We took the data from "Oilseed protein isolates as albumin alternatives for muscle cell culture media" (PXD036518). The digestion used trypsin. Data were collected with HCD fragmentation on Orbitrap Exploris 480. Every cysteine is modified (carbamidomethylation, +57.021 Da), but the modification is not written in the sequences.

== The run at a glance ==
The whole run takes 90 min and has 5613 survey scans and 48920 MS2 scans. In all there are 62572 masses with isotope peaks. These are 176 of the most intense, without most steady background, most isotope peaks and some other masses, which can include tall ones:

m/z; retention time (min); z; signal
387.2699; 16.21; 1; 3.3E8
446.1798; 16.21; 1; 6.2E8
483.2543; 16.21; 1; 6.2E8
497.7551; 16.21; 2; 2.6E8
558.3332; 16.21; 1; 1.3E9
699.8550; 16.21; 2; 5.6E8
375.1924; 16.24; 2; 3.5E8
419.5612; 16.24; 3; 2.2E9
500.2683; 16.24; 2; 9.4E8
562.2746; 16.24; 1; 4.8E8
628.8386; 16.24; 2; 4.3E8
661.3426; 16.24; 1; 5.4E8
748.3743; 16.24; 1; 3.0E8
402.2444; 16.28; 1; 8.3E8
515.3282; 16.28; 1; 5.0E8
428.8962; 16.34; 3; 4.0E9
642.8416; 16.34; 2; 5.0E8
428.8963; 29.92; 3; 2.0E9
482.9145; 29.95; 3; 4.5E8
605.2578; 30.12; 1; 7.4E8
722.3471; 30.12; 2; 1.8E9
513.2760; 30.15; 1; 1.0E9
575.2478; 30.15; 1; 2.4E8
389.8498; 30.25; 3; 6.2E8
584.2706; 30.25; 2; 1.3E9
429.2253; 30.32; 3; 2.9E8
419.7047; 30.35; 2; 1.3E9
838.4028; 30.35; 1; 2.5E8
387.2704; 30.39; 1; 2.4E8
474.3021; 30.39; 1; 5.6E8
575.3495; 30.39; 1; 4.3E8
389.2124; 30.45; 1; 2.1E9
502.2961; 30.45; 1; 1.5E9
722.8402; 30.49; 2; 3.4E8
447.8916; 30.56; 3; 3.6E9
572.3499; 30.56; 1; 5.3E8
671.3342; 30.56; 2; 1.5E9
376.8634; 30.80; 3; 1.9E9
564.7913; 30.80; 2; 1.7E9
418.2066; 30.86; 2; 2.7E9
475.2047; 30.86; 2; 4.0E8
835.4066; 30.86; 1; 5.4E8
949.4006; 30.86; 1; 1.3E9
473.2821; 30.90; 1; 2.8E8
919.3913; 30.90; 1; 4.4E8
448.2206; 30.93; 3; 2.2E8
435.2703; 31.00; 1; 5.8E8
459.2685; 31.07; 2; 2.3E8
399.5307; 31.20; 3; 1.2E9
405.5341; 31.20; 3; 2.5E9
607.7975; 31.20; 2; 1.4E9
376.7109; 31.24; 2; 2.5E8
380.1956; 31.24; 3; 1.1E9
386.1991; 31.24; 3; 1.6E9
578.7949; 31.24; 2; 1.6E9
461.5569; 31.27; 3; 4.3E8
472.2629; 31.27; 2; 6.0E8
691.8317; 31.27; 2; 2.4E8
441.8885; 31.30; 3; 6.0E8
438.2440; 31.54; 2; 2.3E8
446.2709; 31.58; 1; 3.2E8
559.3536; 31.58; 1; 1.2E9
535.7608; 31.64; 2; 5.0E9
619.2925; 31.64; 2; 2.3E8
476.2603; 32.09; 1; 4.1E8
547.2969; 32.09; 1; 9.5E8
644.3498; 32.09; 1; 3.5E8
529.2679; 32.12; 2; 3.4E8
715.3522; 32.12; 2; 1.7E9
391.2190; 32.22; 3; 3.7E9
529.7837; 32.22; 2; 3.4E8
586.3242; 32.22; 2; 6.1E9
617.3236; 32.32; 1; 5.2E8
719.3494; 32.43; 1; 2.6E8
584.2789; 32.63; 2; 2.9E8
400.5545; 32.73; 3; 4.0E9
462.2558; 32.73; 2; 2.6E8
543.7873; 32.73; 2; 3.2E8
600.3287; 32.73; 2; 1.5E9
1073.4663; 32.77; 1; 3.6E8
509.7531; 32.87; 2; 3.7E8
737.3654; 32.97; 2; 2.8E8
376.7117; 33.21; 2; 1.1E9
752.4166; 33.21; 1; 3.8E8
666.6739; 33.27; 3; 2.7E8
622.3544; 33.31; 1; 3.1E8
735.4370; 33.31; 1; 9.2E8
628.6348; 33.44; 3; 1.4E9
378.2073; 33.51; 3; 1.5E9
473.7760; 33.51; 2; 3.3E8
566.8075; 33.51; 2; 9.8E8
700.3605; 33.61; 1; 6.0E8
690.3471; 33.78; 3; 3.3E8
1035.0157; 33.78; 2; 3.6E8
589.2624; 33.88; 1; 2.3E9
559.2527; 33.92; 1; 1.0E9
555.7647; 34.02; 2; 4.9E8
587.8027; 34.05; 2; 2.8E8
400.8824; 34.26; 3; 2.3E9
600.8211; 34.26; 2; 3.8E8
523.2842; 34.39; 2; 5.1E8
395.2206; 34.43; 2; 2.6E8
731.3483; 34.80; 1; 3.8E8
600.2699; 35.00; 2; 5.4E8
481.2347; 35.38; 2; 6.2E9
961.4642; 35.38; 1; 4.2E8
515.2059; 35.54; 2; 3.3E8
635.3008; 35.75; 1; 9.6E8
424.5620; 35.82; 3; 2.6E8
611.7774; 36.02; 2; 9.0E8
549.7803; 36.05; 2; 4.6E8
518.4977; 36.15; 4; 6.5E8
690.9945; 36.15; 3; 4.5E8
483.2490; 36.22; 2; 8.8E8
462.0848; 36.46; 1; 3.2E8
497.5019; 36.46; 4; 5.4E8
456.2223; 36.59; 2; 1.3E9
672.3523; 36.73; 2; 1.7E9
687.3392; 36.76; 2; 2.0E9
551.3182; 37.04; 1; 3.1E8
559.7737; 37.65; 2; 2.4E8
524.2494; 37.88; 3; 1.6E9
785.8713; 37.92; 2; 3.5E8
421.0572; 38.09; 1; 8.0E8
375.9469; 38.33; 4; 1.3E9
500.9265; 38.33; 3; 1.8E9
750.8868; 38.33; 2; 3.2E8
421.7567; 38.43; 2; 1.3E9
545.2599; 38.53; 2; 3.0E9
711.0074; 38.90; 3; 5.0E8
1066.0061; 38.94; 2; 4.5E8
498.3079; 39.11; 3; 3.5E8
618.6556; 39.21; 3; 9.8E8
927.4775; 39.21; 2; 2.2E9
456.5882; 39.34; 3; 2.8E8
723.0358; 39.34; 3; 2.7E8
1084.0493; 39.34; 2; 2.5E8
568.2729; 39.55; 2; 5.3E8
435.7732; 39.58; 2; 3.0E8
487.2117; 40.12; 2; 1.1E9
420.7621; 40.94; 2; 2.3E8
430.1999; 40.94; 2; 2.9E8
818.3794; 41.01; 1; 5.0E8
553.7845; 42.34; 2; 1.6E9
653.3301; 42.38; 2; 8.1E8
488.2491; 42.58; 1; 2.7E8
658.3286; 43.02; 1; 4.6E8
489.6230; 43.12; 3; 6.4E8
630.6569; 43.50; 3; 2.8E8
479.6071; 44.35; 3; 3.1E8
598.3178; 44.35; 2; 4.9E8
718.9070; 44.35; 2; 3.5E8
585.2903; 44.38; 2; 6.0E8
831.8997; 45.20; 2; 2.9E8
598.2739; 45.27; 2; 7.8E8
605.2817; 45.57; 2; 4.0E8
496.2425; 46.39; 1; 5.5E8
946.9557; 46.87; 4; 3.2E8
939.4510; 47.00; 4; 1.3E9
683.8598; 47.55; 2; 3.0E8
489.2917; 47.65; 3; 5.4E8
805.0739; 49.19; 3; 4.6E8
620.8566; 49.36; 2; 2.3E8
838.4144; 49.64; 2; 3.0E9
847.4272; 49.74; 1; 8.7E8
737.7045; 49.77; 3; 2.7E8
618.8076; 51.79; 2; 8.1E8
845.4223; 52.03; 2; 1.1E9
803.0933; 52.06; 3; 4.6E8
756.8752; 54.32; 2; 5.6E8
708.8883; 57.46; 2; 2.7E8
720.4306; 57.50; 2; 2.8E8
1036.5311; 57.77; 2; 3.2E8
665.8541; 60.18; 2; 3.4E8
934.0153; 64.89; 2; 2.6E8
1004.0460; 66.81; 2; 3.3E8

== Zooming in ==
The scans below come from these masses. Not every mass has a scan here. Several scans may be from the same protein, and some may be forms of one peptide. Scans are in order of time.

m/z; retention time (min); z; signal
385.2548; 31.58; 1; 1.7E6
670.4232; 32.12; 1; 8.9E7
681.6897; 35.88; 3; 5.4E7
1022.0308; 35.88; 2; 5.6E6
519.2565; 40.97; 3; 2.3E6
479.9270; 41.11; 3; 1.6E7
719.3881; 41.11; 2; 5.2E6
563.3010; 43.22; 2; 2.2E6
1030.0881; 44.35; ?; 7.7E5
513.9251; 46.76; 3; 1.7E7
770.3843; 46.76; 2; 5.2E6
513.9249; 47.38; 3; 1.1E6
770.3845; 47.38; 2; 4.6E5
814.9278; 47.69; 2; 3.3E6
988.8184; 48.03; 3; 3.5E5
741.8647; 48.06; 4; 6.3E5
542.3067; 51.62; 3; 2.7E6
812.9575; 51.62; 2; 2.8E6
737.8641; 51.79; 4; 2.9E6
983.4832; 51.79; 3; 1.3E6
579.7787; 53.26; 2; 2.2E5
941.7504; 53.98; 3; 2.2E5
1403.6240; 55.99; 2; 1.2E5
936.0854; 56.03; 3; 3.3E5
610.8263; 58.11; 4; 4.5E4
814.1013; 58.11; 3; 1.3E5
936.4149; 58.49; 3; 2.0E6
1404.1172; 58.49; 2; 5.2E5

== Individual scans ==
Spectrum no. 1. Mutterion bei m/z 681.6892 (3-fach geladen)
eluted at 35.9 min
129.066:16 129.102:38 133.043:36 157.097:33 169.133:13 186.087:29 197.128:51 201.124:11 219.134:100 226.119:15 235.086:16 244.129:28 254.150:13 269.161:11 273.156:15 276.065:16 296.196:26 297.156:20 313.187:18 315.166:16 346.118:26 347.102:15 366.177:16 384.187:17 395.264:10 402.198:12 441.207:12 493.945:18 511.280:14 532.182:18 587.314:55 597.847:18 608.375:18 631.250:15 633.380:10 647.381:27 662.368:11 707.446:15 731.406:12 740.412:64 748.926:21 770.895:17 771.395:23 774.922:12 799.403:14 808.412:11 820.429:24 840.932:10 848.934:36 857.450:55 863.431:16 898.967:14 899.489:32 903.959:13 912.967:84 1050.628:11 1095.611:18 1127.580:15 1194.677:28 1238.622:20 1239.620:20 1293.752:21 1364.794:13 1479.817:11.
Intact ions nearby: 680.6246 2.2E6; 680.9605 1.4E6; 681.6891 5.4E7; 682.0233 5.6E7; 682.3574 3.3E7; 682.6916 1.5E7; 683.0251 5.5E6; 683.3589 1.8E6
Peptide call: VGSASGKPSKPVVVADCGQLS (secure, 99%)
Source protein: Peptidyl-prolyl cis-trans isomerase (BnaC03g60160D, A0A078DMP0)
Identified fragments:
219.134	y2
912.967	b19(2+)
740.412	b16(2+)
587.314	b7
197.128	int. PV
129.102	a2
133.043	C(cam) immonium
848.934	b18(2+)
157.097	b2
899.489	b10
186.087	int. GQ
1194.677	b13
244.129	b3
647.381	b14(2+)
346.118	int. CGQ
296.196	int. PVV
820.429	b17(2+)
771.395	b9
1293.752	b14
297.156	b4-H2O
313.187	int. KPS
597.847	b13(2+)
1095.611	b12
608.375	int. PSKPVV
384.187	b5-H2O
315.166	b4
276.065	int. DC
273.156	int. SGK
347.102	int. ADC
226.119	b3-H2O
1364.794	b15
169.133	int. PV-CO
903.959	b19-H2O(2+)
441.207	b6-H2O
731.406	b16-H2O(2+)
402.198	b5
1479.817	b16
201.124	y2-H2O
395.264	int. PVVV

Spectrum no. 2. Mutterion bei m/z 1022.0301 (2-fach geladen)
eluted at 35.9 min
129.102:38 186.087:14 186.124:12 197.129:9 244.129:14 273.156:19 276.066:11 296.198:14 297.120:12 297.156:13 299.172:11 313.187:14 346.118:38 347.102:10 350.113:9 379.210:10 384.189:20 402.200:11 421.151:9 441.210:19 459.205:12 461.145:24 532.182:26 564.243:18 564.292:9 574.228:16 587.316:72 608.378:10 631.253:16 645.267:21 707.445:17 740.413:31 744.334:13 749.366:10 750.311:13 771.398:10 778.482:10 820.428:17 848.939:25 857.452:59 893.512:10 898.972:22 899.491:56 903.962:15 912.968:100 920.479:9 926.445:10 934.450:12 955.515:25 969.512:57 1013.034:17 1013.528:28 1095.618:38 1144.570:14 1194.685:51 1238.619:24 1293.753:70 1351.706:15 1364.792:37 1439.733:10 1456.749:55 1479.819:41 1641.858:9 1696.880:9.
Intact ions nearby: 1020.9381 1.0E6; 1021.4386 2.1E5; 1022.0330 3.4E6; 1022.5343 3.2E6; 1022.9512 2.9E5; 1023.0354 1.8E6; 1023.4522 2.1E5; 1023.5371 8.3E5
Same neutral mass as scan 1, at another charge and at about the same time. Recurring here: that scan's b13, b14, b15, b16, b16(2+), b17(2+), b18(2+) and b19(2+).
Peptide call: VGSASGKPSKPVVVADCGQLS (secure, 99%)
Source protein: Peptidyl-prolyl cis-trans isomerase (BnaC03g60160D, A0A078DMP0)
Identified fragments:
912.968	b19(2+)
587.316	b7
1293.753	b14
969.512	b20(2+)
899.491	b10
1456.749	y14
1194.685	b13
1479.819	b16
129.102	a2
346.118	int. CGQ
1095.618	b12
1364.792	b15
740.413	b16(2+)
1013.528	precursor-NH3(2+)
848.939	b18(2+)
461.145	int. DCGQ
384.189	b5-H2O
273.156	int. SGK
441.210	b6-H2O
564.243	y5
1013.034	precursor-H2O(2+)
820.428	b17(2+)
903.962	b19-H2O(2+)
244.129	b3
313.187	int. KPS
1144.570	y11
186.087	int. GQ
296.198	int. PVV
297.156	b4-H2O
750.311	y7
186.124	int. GK
459.205	int. CGQL
402.200	b5
276.066	int. DC
299.172	int. GQL
771.398	b9
1439.733	y14-NH3
347.102	int. ADC
608.378	int. PSKPVV
1696.880	b18
197.129	int. PV
1641.858	y16

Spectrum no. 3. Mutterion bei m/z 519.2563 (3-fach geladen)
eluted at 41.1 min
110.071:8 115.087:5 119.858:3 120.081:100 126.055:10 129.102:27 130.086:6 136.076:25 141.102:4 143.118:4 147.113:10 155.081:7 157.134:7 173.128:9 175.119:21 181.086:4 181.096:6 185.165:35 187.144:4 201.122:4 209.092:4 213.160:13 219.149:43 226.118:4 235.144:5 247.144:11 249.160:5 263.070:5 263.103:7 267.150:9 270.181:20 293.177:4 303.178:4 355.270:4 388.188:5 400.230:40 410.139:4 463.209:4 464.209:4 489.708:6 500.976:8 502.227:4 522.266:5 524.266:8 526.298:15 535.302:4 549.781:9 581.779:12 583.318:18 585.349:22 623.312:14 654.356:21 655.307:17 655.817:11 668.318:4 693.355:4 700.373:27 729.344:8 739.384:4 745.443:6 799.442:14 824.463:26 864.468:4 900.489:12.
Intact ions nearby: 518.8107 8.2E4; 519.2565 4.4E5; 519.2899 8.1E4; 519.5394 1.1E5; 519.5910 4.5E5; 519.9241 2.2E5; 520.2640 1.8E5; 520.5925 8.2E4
Peptide call: VFFDM(ox)TVDGKPAGR (secure, 99%)
Source protein: Peptidyl-prolyl cis-trans isomerase (BnaC03g60160D, A0A078DMP0)
Identified fragments:
120.081	F immonium
219.149	a2
400.230	y4
700.373	y7
585.349	y6
175.119	y1
655.307	y12(2+)
799.442	y8
623.312	y12-CH4SO(2+)
900.489	y9
581.779	y11(2+)
247.144	b2
549.781	y11-CH4SO(2+)
173.128	int. TV-CO
524.266	y10(2+)
263.103	int. FD
388.188	y11(3+)
263.070	int. DM(ox)
201.122	int. TV
293.177	y6(2+)
410.139	int. FDM(ox)
226.118	int. PAG
303.178	y3

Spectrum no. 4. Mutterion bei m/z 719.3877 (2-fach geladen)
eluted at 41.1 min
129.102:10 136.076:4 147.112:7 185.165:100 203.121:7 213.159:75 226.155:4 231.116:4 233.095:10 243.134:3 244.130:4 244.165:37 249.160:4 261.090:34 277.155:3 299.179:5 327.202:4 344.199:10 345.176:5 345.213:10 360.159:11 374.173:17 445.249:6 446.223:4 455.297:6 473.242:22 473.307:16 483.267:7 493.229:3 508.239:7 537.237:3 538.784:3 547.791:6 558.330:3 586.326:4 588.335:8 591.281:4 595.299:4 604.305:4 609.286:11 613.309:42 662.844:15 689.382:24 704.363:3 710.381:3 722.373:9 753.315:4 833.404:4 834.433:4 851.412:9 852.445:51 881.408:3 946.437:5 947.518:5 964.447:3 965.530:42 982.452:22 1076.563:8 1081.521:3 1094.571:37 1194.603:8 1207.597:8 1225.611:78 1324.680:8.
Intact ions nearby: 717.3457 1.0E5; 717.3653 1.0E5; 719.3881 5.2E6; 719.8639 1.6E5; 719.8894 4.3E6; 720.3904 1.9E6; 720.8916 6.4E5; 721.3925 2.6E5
Peptide call: IVMELYTDKTPK (secure, 99%)
Source protein: Peptidyl-prolyl cis-trans isomerase (BnaC03g60160D, A0A078DMP0)
Identified fragments:
185.165	a2
1225.611	y10
213.159	b2
852.445	y7
613.309	y10(2+)
965.530	y8
1094.571	y9
244.165	y2
261.090	int. ME
689.382	y6
473.242	b4
374.173	int. MEL
473.307	y4
662.844	y11(2+)
360.159	int. VME
344.199	b3
233.095	int. ME-CO
129.102	y1-H2O
345.213	y3
588.335	y5
1207.597	y10-H2O
1194.603	b10
1324.680	y11
1076.563	y9-H2O
508.239	int. YTDK
483.267	y8(2+)
147.112	y1
203.121	int. VM-CO
455.297	y4-H2O
445.249	a4
547.791	y9(2+)
345.176	int. TDK
947.518	y8-H2O
226.155	y2-H2O
231.116	int. VM
327.202	y3-H2O
446.223	int. TDKT
604.305	y10-H2O(2+)
136.076	Y immonium
586.326	b5
834.433	y7-H2O
249.160	int. LY-CO
244.130	int. DK
493.229	int. LYTD
558.330	a5
243.134	int. EL
537.237	int. MELY
277.155	int. LY
710.381	precursor-H2O(2+)
538.784	y9-H2O(2+)

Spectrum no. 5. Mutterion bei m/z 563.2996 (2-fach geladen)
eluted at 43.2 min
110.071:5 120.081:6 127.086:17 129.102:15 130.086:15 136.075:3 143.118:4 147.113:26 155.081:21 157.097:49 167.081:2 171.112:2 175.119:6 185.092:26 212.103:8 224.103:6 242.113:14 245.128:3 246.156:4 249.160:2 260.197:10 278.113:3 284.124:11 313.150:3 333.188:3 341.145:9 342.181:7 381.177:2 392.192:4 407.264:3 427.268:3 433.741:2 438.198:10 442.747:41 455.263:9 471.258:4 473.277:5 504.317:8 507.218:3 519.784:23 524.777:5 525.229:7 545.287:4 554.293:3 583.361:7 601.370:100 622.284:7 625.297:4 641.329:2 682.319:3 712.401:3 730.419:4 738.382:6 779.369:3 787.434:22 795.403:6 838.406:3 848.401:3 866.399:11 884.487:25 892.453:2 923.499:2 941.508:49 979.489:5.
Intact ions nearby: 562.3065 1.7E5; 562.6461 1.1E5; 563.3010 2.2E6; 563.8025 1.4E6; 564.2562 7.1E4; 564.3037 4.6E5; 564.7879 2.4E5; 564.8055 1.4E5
Peptide call: SPGPGEPPFIK (secure, 99%)
Source protein: Lipoyl-binding domain-containing protein (HID58_008740, A0ABQ8DQV3)
Identified fragments:
601.370	y5
157.097	a2
941.508	y9
442.747	y8(2+)
185.092	b2
147.113	y1
884.487	y8
519.784	y10(2+)
787.434	y7
155.081	int. PG
127.086	int. PG-CO
130.086	y1-NH3
129.102	y1-H2O
242.113	b3
866.399	b9
284.124	int. PGE
438.198	int. PGPGE
260.197	y2
455.263	int. PPFI
341.145	int. GPGE
212.103	int. GPG
504.317	y4
525.229	b6
622.284	b7
342.181	int. PPF
120.081	F immonium
224.103	b3-H2O
979.489	b10
730.419	y6
471.258	y9(2+)
625.297	int. PGEPPF
407.264	y3
712.401	y6-H2O
554.293	precursor-H2O(2+)
507.218	b6-H2O
838.406	a9
245.128	int. PF
433.741	y8-H2O(2+)
167.081	b2-H2O
381.177	int. PGEP
923.499	y9-H2O

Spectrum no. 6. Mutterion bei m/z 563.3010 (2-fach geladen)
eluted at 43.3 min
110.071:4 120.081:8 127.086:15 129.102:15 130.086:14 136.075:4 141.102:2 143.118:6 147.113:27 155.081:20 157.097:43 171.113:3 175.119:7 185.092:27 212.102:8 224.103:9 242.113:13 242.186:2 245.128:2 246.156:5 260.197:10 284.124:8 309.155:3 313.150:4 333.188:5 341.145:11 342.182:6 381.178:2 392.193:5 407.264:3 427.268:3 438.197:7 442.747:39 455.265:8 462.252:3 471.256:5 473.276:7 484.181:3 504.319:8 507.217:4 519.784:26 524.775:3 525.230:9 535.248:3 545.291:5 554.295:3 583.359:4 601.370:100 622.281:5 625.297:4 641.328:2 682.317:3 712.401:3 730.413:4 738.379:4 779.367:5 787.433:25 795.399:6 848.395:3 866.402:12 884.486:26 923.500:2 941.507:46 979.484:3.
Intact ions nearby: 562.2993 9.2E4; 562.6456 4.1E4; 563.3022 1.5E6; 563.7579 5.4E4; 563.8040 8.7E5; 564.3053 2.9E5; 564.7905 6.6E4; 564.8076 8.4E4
The same precursor as scan 5 and at about the same time. Shared peaks include that scan's y5, y6, y7, y8, y8(2+), y9, y9(2+) and y10(2+).
Peptide call: SPGPGEPPFIK (secure, 99%)
Source protein: Lipoyl-binding domain-containing protein (HID58_008740, A0ABQ8DQV3)
Identified fragments:
601.370	y5
941.507	y9
157.097	a2
442.747	y8(2+)
147.113	y1
185.092	b2
519.784	y10(2+)
884.486	y8
787.433	y7
155.081	int. PG
127.086	int. PG-CO
129.102	y1-H2O
130.086	y1-NH3
242.113	b3
866.402	b9
341.145	int. GPGE
260.197	y2
224.103	b3-H2O
525.230	b6
284.124	int. PGE
212.102	int. GPG
120.081	F immonium
455.265	int. PPFI
504.319	y4
438.197	int. PGPGE
342.182	int. PPF
622.281	b7
471.256	y9(2+)
625.297	int. PGEPPF
507.217	b6-H2O
730.413	y6
848.395	b9-H2O
979.484	b10
712.401	y6-H2O
309.155	int. PGPG
554.295	precursor-H2O(2+)
462.252	y9-H2O(2+)
407.264	y3
535.248	int. PGPGEP
381.178	int. PGEP
923.500	y9-H2O
245.128	int. PF
242.186	y2-H2O

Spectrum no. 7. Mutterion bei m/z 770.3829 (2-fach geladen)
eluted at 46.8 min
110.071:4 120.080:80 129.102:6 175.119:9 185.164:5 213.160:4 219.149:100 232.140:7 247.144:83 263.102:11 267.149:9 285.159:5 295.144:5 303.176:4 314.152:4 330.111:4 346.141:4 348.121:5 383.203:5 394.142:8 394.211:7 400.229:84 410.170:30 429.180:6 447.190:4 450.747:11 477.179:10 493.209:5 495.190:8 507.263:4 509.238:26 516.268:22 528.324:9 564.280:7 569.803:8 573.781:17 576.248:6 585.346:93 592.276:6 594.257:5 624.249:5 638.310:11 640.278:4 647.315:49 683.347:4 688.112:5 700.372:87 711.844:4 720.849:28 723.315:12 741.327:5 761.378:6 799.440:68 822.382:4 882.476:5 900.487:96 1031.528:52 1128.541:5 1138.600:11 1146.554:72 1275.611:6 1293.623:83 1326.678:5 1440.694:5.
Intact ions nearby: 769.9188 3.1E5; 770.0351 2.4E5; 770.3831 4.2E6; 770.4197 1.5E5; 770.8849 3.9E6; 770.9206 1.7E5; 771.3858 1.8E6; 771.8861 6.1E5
Against scan 3, the neutral mass is about 16.00 Da lighter. The peaks in common include scan 3's b2, y1, y3, y4, y6, y7, y8 and y9. Shifted by that mass, divided by the ion's charge: scan 3's y10(2+) to 516.268, y11(2+) to 573.781, y12(2+) to 647.315.
Peptide call: VFFDMTVDGKPAGR (secure, 99%)
Source protein: Peptidyl-prolyl cis-trans isomerase (BnaC03g60160D, A0A078DMP0)
Identified fragments:
219.149	a2
900.487	y9
585.346	y6
700.372	y7
400.229	y4
1293.623	y12
247.144	b2
120.080	F immonium
1146.554	y11
799.440	y8
1031.528	y10
647.315	y12(2+)
410.170	int. FFD
720.849	y13(2+)
509.238	b4
516.268	y10(2+)
573.781	y11(2+)
723.315	b6-H2O
263.102	int. FD
450.747	y9(2+)
638.310	y12-H2O(2+)
175.119	y1
528.324	y5
267.149	int. FF-CO
495.190	int. FDMT
394.142	int. FDM
394.211	b3
232.140	y2
1275.611	y12-H2O
761.378	precursor-H2O(2+)
383.203	y4-NH3
741.327	b6
348.121	int. DMT
1128.541	y11-H2O
1440.694	y13
295.144	int. FF
882.476	y9-H2O
447.190	int. DMTV
330.111	int. DMT-H2O
711.844	y13-H2O(2+)
640.278	b5
683.347	y7-NH3
507.263	y10-H2O(2+)
822.382	b7-H2O
303.176	y3

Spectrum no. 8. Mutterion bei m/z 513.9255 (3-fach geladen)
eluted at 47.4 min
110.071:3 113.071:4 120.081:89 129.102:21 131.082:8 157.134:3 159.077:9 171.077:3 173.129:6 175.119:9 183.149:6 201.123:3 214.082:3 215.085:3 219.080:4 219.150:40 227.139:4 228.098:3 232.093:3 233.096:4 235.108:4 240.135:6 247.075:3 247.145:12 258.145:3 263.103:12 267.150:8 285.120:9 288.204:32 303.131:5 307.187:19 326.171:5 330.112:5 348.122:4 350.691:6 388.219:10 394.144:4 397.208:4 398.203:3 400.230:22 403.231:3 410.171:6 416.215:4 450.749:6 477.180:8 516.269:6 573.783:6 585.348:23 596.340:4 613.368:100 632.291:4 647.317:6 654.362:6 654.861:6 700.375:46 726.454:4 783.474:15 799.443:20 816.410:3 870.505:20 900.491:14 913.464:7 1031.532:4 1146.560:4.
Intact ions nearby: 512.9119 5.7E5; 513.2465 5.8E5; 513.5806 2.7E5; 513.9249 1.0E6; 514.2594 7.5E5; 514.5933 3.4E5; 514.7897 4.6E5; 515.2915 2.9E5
The same neutral mass as scan 7, in a different charge state. The peaks in common include scan 7's y8, y9, y9(2+), y10, y10(2+), y11, y11(2+) and y12(2+).
Peptide call: VFFDMTVDGKPAGR (secure, 99%)
Source protein: Peptidyl-prolyl cis-trans isomerase (BnaC03g60160D, A0A078DMP0)
Identified fragments:
120.081	F immonium
700.375	y7
219.150	a2
585.348	y6
400.230	y4
799.443	y8
900.491	y9
247.145	b2
263.103	int. FD
175.119	y1
647.317	y12(2+)
173.129	int. TV-CO
350.691	y7(2+)
516.269	y10(2+)
450.749	y9(2+)
410.171	int. FFD
573.783	y11(2+)
330.112	int. DMT-H2O
348.122	int. DMT
1146.560	y11
219.080	int. DM-CO
235.108	int. FD-CO
1031.532	y10
233.096	int. MT
394.144	int. FDM
247.075	int. DM
201.123	int. TV
398.203	int. DGKP
215.085	int. MT-H2O

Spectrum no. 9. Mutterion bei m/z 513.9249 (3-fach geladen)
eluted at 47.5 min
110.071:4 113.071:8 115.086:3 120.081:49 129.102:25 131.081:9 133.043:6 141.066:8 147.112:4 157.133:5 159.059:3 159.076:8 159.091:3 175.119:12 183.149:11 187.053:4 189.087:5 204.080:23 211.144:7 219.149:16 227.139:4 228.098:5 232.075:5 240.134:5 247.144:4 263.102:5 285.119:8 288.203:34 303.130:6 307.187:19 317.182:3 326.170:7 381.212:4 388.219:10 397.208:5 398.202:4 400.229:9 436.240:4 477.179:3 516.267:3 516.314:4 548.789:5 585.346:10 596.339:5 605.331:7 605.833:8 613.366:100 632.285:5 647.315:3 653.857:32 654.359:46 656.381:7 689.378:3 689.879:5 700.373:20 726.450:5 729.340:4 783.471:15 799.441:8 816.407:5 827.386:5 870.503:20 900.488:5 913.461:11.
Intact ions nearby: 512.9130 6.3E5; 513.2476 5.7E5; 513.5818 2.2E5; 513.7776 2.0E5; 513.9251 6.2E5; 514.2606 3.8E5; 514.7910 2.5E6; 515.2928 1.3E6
Same neutral mass as scan 7, at another charge. Shared peaks include scan 7's y1, y4, y6, y7, y8, y9, y10(2+) and y12(2+).
Peptide call: VFFDMTVDGKPAGR (secure, 99%)
Source protein: Peptidyl-prolyl cis-trans isomerase (BnaC03g60160D, A0A078DMP0)
Identified fragments:
120.081	F immonium
700.373	y7
219.149	a2
175.119	y1
585.346	y6
400.229	y4
799.441	y8
900.488	y9
247.144	b2
647.315	y12(2+)
516.267	y10(2+)

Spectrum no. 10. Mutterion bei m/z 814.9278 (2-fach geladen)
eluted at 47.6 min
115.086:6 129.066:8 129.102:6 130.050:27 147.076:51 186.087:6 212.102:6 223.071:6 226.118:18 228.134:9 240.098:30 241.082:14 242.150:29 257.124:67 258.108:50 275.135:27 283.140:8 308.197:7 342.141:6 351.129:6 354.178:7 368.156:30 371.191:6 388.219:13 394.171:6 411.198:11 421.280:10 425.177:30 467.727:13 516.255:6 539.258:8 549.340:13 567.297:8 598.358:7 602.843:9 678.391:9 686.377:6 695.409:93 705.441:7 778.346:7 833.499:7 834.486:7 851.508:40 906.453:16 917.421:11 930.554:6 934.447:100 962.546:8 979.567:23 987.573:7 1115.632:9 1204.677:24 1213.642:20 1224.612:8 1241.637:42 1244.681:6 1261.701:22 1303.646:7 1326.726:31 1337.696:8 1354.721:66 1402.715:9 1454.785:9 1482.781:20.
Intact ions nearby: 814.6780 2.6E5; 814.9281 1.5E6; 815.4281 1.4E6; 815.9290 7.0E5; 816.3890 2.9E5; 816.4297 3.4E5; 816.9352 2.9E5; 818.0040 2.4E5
Peptide call: none found

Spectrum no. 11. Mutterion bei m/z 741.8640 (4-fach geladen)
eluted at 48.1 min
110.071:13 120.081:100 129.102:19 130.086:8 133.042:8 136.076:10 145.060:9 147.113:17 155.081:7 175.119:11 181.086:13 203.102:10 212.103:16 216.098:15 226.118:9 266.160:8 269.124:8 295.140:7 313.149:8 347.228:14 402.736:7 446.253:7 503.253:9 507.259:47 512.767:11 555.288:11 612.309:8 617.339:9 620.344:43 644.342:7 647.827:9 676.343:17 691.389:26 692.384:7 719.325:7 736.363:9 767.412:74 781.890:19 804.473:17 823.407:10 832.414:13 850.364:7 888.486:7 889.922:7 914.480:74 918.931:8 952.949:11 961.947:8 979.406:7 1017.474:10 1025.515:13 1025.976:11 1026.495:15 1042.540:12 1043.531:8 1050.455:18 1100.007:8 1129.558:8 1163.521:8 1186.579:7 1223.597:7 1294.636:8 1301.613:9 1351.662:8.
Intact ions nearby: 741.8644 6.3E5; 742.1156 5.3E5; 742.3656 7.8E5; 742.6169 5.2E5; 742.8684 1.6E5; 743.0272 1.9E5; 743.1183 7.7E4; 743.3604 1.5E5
Peptide call: KHTGPGILSM(ox)ANAGPNTN(deam)GSQFFICTVK (secure, 99%)
Source protein: Peptidyl-prolyl cis-trans isomerase (BnaC03g60160D, A0A078DMP0)
Identified fragments:
120.081	F immonium
767.412	y6
914.480	y7
507.259	y4
620.344	y5
691.389	b7
129.102	y1-H2O
781.890	b16(2+)
804.473	b8
676.343	b14(2+)
147.113	y1
212.103	int. PN
216.098	int. NT
347.228	y3
1025.515	y8-NH3
110.071	H immonium
832.414	b17(2+)
1042.540	y8
1025.976	b21(2+)
555.288	b11(2+)
512.767	y8-H2O(2+)
952.949	b20-H2O(2+)
823.407	b17-H2O(2+)
1017.474	b21-NH3(2+)
226.118	int. AGP
647.827	b13(2+)
145.060	int. GS
1301.613	y11
266.160	b2
313.149	int. PNT
612.309	b12(2+)
1351.662	b14
130.086	y1-NH3
1129.558	y9
269.124	int. GPN
1294.636	b13
961.947	b20(2+)
133.042	C(cam) immonium
446.253	b9(2+)
1186.579	y10
295.140	int. FF
402.736	b8(2+)
155.081	int. GP
889.922	b18(2+)
1223.597	b12

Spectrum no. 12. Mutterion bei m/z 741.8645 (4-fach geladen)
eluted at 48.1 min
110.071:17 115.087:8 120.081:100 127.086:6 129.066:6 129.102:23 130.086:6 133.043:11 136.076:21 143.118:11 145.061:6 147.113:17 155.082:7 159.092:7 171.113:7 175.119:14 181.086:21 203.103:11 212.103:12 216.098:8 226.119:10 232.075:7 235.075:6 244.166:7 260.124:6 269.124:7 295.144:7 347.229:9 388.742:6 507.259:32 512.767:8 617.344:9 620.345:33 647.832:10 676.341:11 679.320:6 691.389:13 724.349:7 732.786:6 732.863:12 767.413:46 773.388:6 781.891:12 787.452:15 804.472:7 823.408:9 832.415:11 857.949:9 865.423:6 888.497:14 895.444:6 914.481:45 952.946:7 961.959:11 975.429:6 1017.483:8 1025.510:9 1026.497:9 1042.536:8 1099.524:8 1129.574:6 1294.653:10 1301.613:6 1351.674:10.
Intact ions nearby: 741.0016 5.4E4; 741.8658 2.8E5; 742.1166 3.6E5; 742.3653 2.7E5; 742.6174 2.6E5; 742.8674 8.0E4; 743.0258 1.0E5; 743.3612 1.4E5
Same precursor as scan 11 and at about the same time. Shared peaks include that scan's y3, y4, y5, y6, y7, y8, y9 and y11.
Peptide call: KHTGPGILSM(ox)ANAGPNTN(deam)GSQFFICTVK (probable, 90%)
Source protein: Peptidyl-prolyl cis-trans isomerase (BnaC03g60160D, A0A078DMP0)
Identified fragments:
120.081	F immonium
767.413	y6
914.481	y7
620.345	y5
507.259	y4
129.102	y1-H2O
147.113	y1
110.071	H immonium
787.452	b8-NH3
691.389	b7
212.103	int. PN
781.891	b16(2+)
676.341	b14(2+)
961.959	b20(2+)
832.415	b17(2+)
133.043	C(cam) immonium
143.118	int. GI-CO
226.119	int. AGP
1351.674	b14
1294.653	b13
647.832	b13(2+)
347.229	y3
1025.510	y8-NH3
823.408	b17-H2O(2+)
1099.524	b22(2+)
1042.536	y8
1017.483	b21-NH3(2+)
216.098	int. NT
512.767	y8-H2O(2+)
952.946	b20-H2O(2+)
171.113	int. GI
155.082	int. GP
295.144	int. FF
269.124	int. GPN
804.472	b8
145.061	int. GS
1129.574	y9
129.066	int. AG
773.388	b16-NH3(2+)
127.086	int. GP-CO
130.086	y1-NH3
1301.613	y11
235.075	int. SM(ox)

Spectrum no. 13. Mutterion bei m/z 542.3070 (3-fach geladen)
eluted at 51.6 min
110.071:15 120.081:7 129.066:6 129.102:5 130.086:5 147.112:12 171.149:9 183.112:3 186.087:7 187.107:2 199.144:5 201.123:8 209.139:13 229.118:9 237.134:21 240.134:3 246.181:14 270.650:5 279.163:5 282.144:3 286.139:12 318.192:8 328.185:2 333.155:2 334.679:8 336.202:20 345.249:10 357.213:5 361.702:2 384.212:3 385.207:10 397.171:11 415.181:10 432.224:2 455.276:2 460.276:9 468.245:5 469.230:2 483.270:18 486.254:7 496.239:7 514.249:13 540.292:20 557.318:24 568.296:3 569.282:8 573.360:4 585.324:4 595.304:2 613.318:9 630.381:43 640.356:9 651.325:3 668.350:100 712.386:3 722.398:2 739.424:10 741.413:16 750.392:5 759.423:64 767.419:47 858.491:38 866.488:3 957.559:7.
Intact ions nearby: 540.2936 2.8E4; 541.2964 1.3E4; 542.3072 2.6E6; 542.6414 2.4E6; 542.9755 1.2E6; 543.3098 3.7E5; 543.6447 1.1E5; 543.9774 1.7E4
Peptide call: HVVFGQVVEGLDVVK (secure, 99%)
Source protein: Peptidyl-prolyl cis-trans isomerase (BnaC03g60160D, A0A078DMP0)
Identified fragments:
668.350	b6
759.423	y7
767.419	b7
630.381	y6
858.491	y8
237.134	b2
336.202	b3
540.292	b5
483.270	b4
741.413	y7-H2O
110.071	H immonium
246.181	y2
209.139	a2
286.139	int. VEG
147.112	y1
739.424	a7
345.249	y3
415.181	int. EGLD
385.207	int. VVEG
229.118	int. VE
640.356	a6
460.276	y4
171.149	int. VV-CO
201.123	int. VE-CO
318.192	b3-H2O
334.679	b6(2+)
957.559	y9
186.087	int. GQ
120.081	F immonium
750.392	b7-NH3
270.650	b5(2+)
130.086	y1-NH3
129.102	y1-H2O
199.144	int. VV
573.360	y5
866.488	b8
384.212	b7(2+)
651.325	b6-NH3
333.155	int. FGQ
455.276	a4
328.185	int. VVE
432.224	int. VFGQ

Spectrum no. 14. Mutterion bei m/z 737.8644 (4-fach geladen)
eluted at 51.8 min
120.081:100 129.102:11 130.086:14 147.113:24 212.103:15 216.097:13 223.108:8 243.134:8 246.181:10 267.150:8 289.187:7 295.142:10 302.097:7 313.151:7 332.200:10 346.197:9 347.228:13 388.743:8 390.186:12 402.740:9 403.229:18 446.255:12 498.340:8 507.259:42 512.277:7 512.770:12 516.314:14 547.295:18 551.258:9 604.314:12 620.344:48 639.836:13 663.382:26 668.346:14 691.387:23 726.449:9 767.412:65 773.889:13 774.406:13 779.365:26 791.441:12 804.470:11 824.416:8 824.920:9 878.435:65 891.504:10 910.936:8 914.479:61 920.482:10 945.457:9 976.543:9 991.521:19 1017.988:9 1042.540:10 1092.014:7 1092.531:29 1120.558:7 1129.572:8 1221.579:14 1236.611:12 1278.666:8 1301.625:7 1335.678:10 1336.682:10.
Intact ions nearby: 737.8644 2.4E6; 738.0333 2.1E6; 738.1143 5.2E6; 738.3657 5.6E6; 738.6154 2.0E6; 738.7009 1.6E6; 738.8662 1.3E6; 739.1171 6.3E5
Relative to scan 11, the neutral mass is about 16.00 Da lighter. Recurring here: that scan's y3, y4, y5, y6, y7, y8, y9 and y11. Moved by the same mass, divided by the ion's charge: scan 11's b11(2+) to 547.295, b12(2+) to 604.314, b13 to 1278.666, b13(2+) to 639.836, b14 to 1335.678.
Peptide call: KHTGPGILSMANAGPNTN(deam)GSQFFICTVK (probable, 90%)
Source protein: Peptidyl-prolyl cis-trans isomerase (BnaC03g60160D, A0A078DMP0)
Identified fragments:
120.081	F immonium
767.412	y6
914.479	y7
620.344	y5
507.259	y4
147.113	y1
691.387	b7
547.295	b11(2+)
212.103	int. PN
130.086	y1-NH3
668.346	b14(2+)
773.889	b16(2+)
347.228	y3
639.836	b13(2+)
216.097	int. NT
604.314	b12(2+)
512.770	y8-H2O(2+)
446.255	b9(2+)
804.470	b8
129.102	y1-H2O
1042.540	y8
891.504	b9
1336.682	b14 isotope
295.142	int. FF
1335.678	b14
246.181	y2
402.740	b8(2+)
346.197	b7(2+)
824.920	b17(2+) isotope
1017.988	b21(2+)
1278.666	b13
824.416	b17(2+)
1129.572	y9
267.150	int. FF-CO
1301.625	y11
313.151	int. PNT

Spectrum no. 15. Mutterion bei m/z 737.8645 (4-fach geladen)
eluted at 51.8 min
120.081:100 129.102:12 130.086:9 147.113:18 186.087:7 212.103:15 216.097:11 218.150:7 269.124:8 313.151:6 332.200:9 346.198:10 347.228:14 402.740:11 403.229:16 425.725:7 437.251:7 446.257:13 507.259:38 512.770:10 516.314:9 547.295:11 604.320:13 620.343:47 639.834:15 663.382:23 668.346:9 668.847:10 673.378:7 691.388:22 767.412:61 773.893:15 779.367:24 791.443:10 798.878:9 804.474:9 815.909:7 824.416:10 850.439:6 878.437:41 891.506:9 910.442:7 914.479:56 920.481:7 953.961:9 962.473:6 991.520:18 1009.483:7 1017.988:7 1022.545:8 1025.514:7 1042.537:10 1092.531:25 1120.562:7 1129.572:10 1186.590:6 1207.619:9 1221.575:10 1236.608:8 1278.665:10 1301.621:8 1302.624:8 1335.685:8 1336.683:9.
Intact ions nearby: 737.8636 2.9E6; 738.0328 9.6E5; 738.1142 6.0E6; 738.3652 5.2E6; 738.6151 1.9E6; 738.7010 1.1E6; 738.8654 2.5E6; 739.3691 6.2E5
The same precursor as scan 14 and at about the same time. The peaks in common include scan 14's y3, y4, y5, y6, y7, y8, y9 and y11.
Peptide call: KHTGPGILSMANAGPNTN(deam)GSQFFICTVK (secure, 99%)
Source protein: Peptidyl-prolyl cis-trans isomerase (BnaC03g60160D, A0A078DMP0)
Identified fragments:
120.081	F immonium
767.412	y6
914.479	y7
620.343	y5
507.259	y4
691.388	b7
147.113	y1
773.893	b16(2+)
639.834	b13(2+)
212.103	int. PN
347.228	y3
446.257	b9(2+)
604.320	b12(2+)
129.102	y1-H2O
216.097	int. NT
402.740	b8(2+)
547.295	b11(2+)
824.416	b17(2+)
668.847	b14(2+) isotope
1278.665	b13
512.770	y8-H2O(2+)
1129.572	y9
346.198	b7(2+)
1042.537	y8
953.961	b20(2+)
668.346	b14(2+)
1336.683	b14 isotope
891.506	b9
130.086	y1-NH3
804.474	b8
798.878	y14-NH3(2+)
1207.619	b12
1335.685	b14
1022.545	b10
1302.624	y11 isotope
269.124	int. GPN
1301.621	y11
910.442	b19(2+)
437.251	b9-H2O(2+)
1017.988	b21(2+)
673.378	b7-H2O
1009.483	b21-NH3(2+)
186.087	int. AN
1025.514	y8-NH3
815.909	b17-NH3(2+)
1186.590	y10
313.151	int. PNT

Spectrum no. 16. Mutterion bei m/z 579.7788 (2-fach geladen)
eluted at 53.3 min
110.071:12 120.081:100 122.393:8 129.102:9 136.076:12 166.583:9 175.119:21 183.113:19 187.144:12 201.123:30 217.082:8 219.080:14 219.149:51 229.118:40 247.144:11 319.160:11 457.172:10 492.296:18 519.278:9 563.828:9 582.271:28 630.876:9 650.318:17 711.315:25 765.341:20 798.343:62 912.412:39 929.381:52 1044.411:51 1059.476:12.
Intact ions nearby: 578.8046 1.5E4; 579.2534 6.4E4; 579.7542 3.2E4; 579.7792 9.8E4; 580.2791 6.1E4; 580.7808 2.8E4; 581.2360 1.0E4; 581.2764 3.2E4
Against scan 7, the neutral mass is about 381.21 Da lighter. The peaks in common include scan 7's b2. Shifted by that mass: scan 7's y7 to 319.160 (y3 here), y9 to 519.278 (y5 here), y10 to 650.318 (y6 here), y11 to 765.341 (y7 here), y12 to 912.412 (y8 here).
Peptide call: VFFDMTVDGK (secure, 99%)
Source protein: Peptidyl-prolyl cis-trans isomerase (BnaC03g60160D, A0A078DMP0)
Identified fragments:
120.081	F immonium
219.149	a2
912.412	y8
765.341	y7
650.318	y6
1059.476	y9
247.144	b2
319.160	y3
129.102	y1-H2O
519.278	y5

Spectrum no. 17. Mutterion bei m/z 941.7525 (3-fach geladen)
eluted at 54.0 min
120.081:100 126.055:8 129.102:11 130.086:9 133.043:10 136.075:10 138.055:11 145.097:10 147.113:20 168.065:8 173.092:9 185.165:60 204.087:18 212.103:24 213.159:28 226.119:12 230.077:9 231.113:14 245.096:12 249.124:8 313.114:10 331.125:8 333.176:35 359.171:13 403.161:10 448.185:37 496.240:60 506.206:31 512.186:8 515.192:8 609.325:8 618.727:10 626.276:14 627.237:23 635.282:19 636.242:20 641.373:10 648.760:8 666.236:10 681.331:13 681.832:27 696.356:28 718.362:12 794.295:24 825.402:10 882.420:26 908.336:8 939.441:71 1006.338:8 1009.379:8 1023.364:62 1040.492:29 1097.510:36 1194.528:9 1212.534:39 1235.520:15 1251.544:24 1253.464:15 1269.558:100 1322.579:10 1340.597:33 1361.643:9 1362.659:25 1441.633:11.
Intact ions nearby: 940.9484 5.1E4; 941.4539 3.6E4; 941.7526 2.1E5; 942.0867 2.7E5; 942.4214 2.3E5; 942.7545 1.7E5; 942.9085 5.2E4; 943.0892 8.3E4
Peptide call: VIPNFM(ox)CQGGDFTAGN(deam)GTGGESIYGEK (probable, 85%); alternatively another sequence or form (outside chance, 15%)
Source protein: Peptidyl-prolyl cis-trans isomerase (BnaC03g60160D, A0A078DMP0)
Identified fragments:
120.081	F immonium
1269.558	y13
939.441	y9
185.165	a2
496.240	y4
1212.534	y12
1097.510	y11
333.176	y3
1340.597	y14
506.206	int. PNFM(ox)
1040.492	y10
696.356	y6
213.159	b2
882.420	y8
1251.544	y13-H2O
794.295	int. PNFM(ox)CQ
212.103	int. PN
147.113	y1
635.282	y13(2+)
1235.520	b11
231.113	int. FT-H2O
626.276	y13-H2O(2+)
359.171	int. PNF
718.362	b6
129.102	y1-H2O
1441.633	y15
666.236	int. PNFM(ox)C
1322.579	y14-H2O
136.075	Y immonium
133.043	C(cam) immonium
825.402	y7
145.097	int. TA-CO
130.086	y1-NH3
173.092	int. TA
1194.528	y12-H2O
230.077	int. GGD
609.325	y5
331.125	int. GN(deam)GT
249.124	int. FT

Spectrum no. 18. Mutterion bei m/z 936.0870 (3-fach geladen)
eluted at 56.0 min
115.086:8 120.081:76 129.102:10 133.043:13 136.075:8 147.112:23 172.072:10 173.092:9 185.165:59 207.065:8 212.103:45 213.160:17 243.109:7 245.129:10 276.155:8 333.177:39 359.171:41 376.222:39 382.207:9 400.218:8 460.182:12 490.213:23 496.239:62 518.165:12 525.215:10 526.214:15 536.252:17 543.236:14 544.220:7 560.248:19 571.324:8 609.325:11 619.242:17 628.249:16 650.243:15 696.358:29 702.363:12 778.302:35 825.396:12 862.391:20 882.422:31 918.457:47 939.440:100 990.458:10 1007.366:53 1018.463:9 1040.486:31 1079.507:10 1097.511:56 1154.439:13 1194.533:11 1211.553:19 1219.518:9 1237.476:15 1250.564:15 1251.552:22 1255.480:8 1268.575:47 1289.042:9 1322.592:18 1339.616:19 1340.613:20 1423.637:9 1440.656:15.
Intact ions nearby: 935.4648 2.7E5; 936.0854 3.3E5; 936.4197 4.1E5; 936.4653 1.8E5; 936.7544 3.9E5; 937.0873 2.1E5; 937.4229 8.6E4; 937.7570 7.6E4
Relative to scan 17, this peptide measures about 17.00 Da lighter. Recurring here: scan 17's y4, y5, y6, y7, y8, y9, y10 and y11.
Peptide call: VIPNFMCQGGDFTAGNGTGGESIYGEK (secure, 99%)
Source protein: Peptidyl-prolyl cis-trans isomerase (BnaC03g60160D, A0A078DMP0)
Identified fragments:
939.440	y9
120.081	F immonium
496.239	y4
185.165	a2
1097.511	y11
1268.575	y13
212.103	int. PN
359.171	int. PNF
333.177	y3
778.302	int. PNFMCQ
882.422	y8
1040.486	y10
696.358	y6
147.112	y1
490.213	int. PNFM
1251.552	y13-NH3
862.391	b7
1340.613	y14 isotope
1339.616	y14
1211.553	y12
1322.592	y14-NH3
213.160	b2
1250.564	y13-H2O
650.243	int. PNFMC
1440.656	y15
133.043	C(cam) immonium
825.396	y7
702.363	b6
1194.533	y12-NH3
609.325	y5
172.072	int. GN
990.458	b8
129.102	y1-H2O
1079.507	y11-H2O
1219.518	b11
1289.042	y25-NH3(2+)
1423.637	y15-NH3
173.092	int. TA
136.075	Y immonium
571.324	b5
276.155	y2
243.109	int. QGG

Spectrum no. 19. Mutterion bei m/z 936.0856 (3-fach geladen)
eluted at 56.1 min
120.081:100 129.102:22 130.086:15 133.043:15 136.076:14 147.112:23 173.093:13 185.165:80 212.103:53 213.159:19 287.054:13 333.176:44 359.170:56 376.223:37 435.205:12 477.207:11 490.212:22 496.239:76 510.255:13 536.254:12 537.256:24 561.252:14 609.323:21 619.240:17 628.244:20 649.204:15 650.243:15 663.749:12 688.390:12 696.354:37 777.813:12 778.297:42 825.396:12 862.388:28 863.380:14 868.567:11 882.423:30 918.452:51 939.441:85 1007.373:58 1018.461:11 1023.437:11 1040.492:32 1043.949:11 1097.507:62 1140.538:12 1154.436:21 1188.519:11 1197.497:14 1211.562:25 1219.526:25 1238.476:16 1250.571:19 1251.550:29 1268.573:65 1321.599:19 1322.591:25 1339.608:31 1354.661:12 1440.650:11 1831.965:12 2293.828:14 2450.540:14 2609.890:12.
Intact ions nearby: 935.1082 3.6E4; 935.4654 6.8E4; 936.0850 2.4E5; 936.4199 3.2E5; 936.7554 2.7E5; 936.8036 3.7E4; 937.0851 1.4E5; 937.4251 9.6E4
Same precursor as scan 18 and at about the same time. Shared peaks include that scan's y7, y8, y9, y10, y11, y13, y14 and y15.
Peptide call: VIPNFMCQGGDFTAGNGTGGESIYGEK (secure, 99%)
Source protein: Peptidyl-prolyl cis-trans isomerase (BnaC03g60160D, A0A078DMP0)
Identified fragments:
120.081	F immonium
939.441	y9
185.165	a2
496.239	y4
1268.573	y13
1097.507	y11
359.170	int. PNF
212.103	int. PN
333.176	y3
778.297	int. PNFMCQ
696.354	y6
1040.492	y10
1339.608	y14
882.423	y8
1251.550	y13-NH3
862.388	b7
1322.591	y14-NH3
1219.526	b11
147.112	y1
490.212	int. PNFM
129.102	y1-H2O
609.323	y5
1250.571	y13-H2O
213.159	b2
1321.599	y14-H2O
130.086	y1-NH3
650.243	int. PNFMC
133.043	C(cam) immonium
136.076	Y immonium
173.093	int. TA
825.396	y7
1043.949	y21-H2O(2+)
1440.650	y15

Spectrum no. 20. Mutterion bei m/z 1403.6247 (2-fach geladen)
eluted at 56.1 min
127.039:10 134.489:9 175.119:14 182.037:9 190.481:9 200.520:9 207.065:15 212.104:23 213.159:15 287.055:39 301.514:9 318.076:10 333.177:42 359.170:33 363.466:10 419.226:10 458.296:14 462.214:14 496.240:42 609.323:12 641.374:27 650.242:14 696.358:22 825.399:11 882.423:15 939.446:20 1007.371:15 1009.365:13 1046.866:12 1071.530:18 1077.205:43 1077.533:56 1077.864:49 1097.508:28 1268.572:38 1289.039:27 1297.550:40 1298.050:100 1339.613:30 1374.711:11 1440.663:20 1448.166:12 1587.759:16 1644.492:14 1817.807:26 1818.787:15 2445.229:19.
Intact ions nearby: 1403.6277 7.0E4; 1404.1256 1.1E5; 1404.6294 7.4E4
Same neutral mass as scan 19, at another charge and at about the same time. The peaks in common include that scan's y6, y7, y8, y9, y11, y13, y14 and y15.
Peptide call: VIPNFMCQGGDFTAGNGTGGESIYGEK (secure, 99%)
Source protein: Peptidyl-prolyl cis-trans isomerase (BnaC03g60160D, A0A078DMP0)
Identified fragments:
1298.050	y25(2+) isotope
496.240	y4
333.177	y3
1297.550	y25(2+)
1268.572	y13
359.170	int. PNF
1339.613	y14
1097.508	y11
1289.039	y25-NH3(2+)
696.358	y6
939.446	y9
1440.663	y15
213.159	b2
882.423	y8
650.242	int. PNFMC
609.323	y5
825.399	y7

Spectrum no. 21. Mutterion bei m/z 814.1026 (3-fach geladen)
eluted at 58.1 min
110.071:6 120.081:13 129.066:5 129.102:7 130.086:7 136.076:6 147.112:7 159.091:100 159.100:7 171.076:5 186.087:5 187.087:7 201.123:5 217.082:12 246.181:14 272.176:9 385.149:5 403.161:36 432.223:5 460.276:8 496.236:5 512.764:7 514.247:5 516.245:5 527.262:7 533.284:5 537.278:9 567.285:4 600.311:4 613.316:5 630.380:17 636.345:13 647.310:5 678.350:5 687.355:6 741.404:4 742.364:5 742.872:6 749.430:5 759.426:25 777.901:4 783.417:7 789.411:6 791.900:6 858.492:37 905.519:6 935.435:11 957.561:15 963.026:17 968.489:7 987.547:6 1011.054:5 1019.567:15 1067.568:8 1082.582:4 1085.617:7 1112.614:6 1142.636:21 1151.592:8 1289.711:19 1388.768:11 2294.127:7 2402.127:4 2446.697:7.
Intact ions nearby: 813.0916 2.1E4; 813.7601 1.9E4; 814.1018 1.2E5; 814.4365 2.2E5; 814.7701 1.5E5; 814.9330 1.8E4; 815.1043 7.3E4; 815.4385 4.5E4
Compared with scan 13, the neutral mass is about 815.39 Da heavier. Shared peaks include that scan's y1, y2, y4, y6, y7, y8 and y9. Shifted by that mass, divided by the ion's charge: that scan's b3 to 1151.592 (b10 here), b5(2+) to 678.350 (b12(2+) here), b6(2+) to 742.364 (b13(2+) here), b7(2+) to 791.900 (b14(2+) here), y5 to 1388.768 (y13 here).
Peptide call: TDWLDGKHVVFGQVVEGLDVVK (secure, 99%)
Source protein: Peptidyl-prolyl cis-trans isomerase (BnaC03g60160D, A0A078DMP0)
Identified fragments:
159.091	W immonium
858.492	y8
403.161	b3
759.426	y7
1142.636	y11
1289.711	y12
963.026	y18(2+)
630.380	y6
957.561	y9
1019.567	y19(2+)
246.181	y2
120.081	F immonium
636.345	y12-H2O(2+)
217.082	b2
1388.768	y13
935.435	b8-H2O
460.276	y4
1151.592	b10
1085.617	y10
129.102	y1-H2O
130.086	y1-NH3
147.112	y1
1112.614	y20(2+)
110.071	H immonium
791.900	b14(2+)
905.519	y17(2+)
432.223	int. VFGQ
742.364	b13(2+)
385.149	b3-H2O
186.087	int. GQ
1011.054	y19-NH3(2+)
678.350	b12(2+)
516.245	b4
741.404	y7-H2O
567.285	b10-H2O(2+)

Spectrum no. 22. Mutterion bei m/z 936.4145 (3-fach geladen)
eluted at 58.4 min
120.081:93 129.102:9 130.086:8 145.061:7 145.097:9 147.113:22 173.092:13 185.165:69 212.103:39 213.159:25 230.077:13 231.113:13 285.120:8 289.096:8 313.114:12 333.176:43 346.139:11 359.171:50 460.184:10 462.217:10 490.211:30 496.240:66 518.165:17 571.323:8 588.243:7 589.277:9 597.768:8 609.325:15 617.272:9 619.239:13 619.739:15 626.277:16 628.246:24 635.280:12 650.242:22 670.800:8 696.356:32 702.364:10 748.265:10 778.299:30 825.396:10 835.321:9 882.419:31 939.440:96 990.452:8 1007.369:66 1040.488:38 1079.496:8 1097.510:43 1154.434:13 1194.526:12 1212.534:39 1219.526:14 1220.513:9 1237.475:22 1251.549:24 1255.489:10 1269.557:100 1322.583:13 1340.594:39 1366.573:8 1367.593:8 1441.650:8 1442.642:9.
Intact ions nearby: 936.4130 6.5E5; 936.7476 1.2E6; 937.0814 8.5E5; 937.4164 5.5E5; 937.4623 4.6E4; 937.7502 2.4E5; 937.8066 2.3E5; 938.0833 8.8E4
Compared with scan 18, the neutral mass is about 0.98 Da heavier. Recurring here: that scan's y4, y5, y6, y7, y8, y9, y10 and y11. Shifted by that mass: scan 18's y12 to 1212.534, y13 to 1269.557, y14 to 1340.594, y15 to 1441.650.
Peptide call: VIPNFMCQGGDFTAGN(deam)GTGGESIYGEK (secure, 99%)
Source protein: Peptidyl-prolyl cis-trans isomerase (BnaC03g60160D, A0A078DMP0)
Identified fragments:
1269.557	y13
939.440	y9
120.081	F immonium
185.165	a2
496.240	y4
359.171	int. PNF
1097.510	y11
333.176	y3
212.103	int. PN
1212.534	y12
1340.594	y14
1040.488	y10
696.356	y6
882.419	y8
490.211	int. PNFM
778.299	int. PNFMCQ
213.159	b2
1251.549	y13-H2O
650.242	int. PNFMC
147.113	y1
626.277	y13-H2O(2+)
609.325	y5
1219.526	b11
230.077	int. GGD
1322.583	y14-H2O
173.092	int. TA
635.280	y13(2+)
1194.526	y12-H2O
825.396	y7
702.364	b6
145.097	int. TA-CO
1442.642	y15 isotope
129.102	y1-H2O
597.768	y12-H2O(2+)
1079.496	y11-H2O
289.096	int. CQ
571.323	b5
1441.650	y15
990.452	b8
670.800	y14(2+)
130.086	y1-NH3

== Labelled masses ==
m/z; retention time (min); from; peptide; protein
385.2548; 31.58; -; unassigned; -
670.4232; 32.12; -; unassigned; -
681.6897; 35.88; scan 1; VGSASGKPSKPVVVADCGQLS; Peptidyl-prolyl cis-trans isomerase (A0A078DMP0)
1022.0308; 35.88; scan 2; VGSASGKPSKPVVVADCGQLS; Peptidyl-prolyl cis-trans isomerase (A0A078DMP0)
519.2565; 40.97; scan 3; VFFDM(ox)TVDGKPAGR; Peptidyl-prolyl cis-trans isomerase (A0A078DMP0)
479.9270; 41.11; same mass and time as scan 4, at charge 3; IVMELYTDKTPK; Peptidyl-prolyl cis-trans isomerase (A0A078DMP0)
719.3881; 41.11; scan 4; IVMELYTDKTPK; Peptidyl-prolyl cis-trans isomerase (A0A078DMP0)
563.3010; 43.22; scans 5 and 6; SPGPGEPPFIK; Lipoyl-binding domain-containing protein (A0ABQ8DQV3)
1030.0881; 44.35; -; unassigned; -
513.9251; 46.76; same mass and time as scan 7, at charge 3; VFFDMTVDGKPAGR; Peptidyl-prolyl cis-trans isomerase (A0A078DMP0)
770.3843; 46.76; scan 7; VFFDMTVDGKPAGR; Peptidyl-prolyl cis-trans isomerase (A0A078DMP0)
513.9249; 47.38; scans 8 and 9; VFFDMTVDGKPAGR; Peptidyl-prolyl cis-trans isomerase (A0A078DMP0)
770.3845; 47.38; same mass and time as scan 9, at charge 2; VFFDMTVDGKPAGR; Peptidyl-prolyl cis-trans isomerase (A0A078DMP0)
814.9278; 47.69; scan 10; unassigned; -
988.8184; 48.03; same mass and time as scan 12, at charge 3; KHTGPGILSM(ox)ANAGPNTN(deam)GSQFFICTVK; Peptidyl-prolyl cis-trans isomerase (A0A078DMP0)
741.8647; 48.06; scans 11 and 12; KHTGPGILSM(ox)ANAGPNTN(deam)GSQFFICTVK; Peptidyl-prolyl cis-trans isomerase (A0A078DMP0)
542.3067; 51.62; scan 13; HVVFGQVVEGLDVVK; Peptidyl-prolyl cis-trans isomerase (A0A078DMP0)
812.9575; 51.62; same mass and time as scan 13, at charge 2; HVVFGQVVEGLDVVK; Peptidyl-prolyl cis-trans isomerase (A0A078DMP0)
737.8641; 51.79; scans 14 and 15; KHTGPGILSMANAGPNTN(deam)GSQFFICTVK; Peptidyl-prolyl cis-trans isomerase (A0A078DMP0)
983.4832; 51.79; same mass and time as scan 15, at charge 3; KHTGPGILSMANAGPNTN(deam)GSQFFICTVK; Peptidyl-prolyl cis-trans isomerase (A0A078DMP0)
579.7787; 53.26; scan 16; VFFDMTVDGK; Peptidyl-prolyl cis-trans isomerase (A0A078DMP0)
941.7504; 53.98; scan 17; VIPNFM(ox)CQGGDFTAGN(deam)GTGGESIYGEK; Peptidyl-prolyl cis-trans isomerase (A0A078DMP0)
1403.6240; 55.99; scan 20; VIPNFMCQGGDFTAGNGTGGESIYGEK; Peptidyl-prolyl cis-trans isomerase (A0A078DMP0)
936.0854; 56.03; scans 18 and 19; VIPNFMCQGGDFTAGNGTGGESIYGEK; Peptidyl-prolyl cis-trans isomerase (A0A078DMP0)
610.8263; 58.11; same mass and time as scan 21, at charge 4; TDWLDGKHVVFGQVVEGLDVVK; Peptidyl-prolyl cis-trans isomerase (A0A078DMP0)
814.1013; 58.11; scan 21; TDWLDGKHVVFGQVVEGLDVVK; Peptidyl-prolyl cis-trans isomerase (A0A078DMP0)
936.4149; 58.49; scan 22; VIPNFMCQGGDFTAGN(deam)GTGGESIYGEK; Peptidyl-prolyl cis-trans isomerase (A0A078DMP0)
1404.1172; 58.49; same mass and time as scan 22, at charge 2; VIPNFMCQGGDFTAGN(deam)GTGGESIYGEK; Peptidyl-prolyl cis-trans isomerase (A0A078DMP0)

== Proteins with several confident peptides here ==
- Scans 1, 2, 3, 4, 7, 8, 9, 11, 12, 13, 14, 15, 16, 17, 18, 19, 20, 21 and 22: 8 peptides of Peptidyl-prolyl cis-trans isomerase (BnaC03g60160D, A0A078DMP0). These scans cover residues 6-31, 63-89, 98-147 and 152-172 of its 172 residues.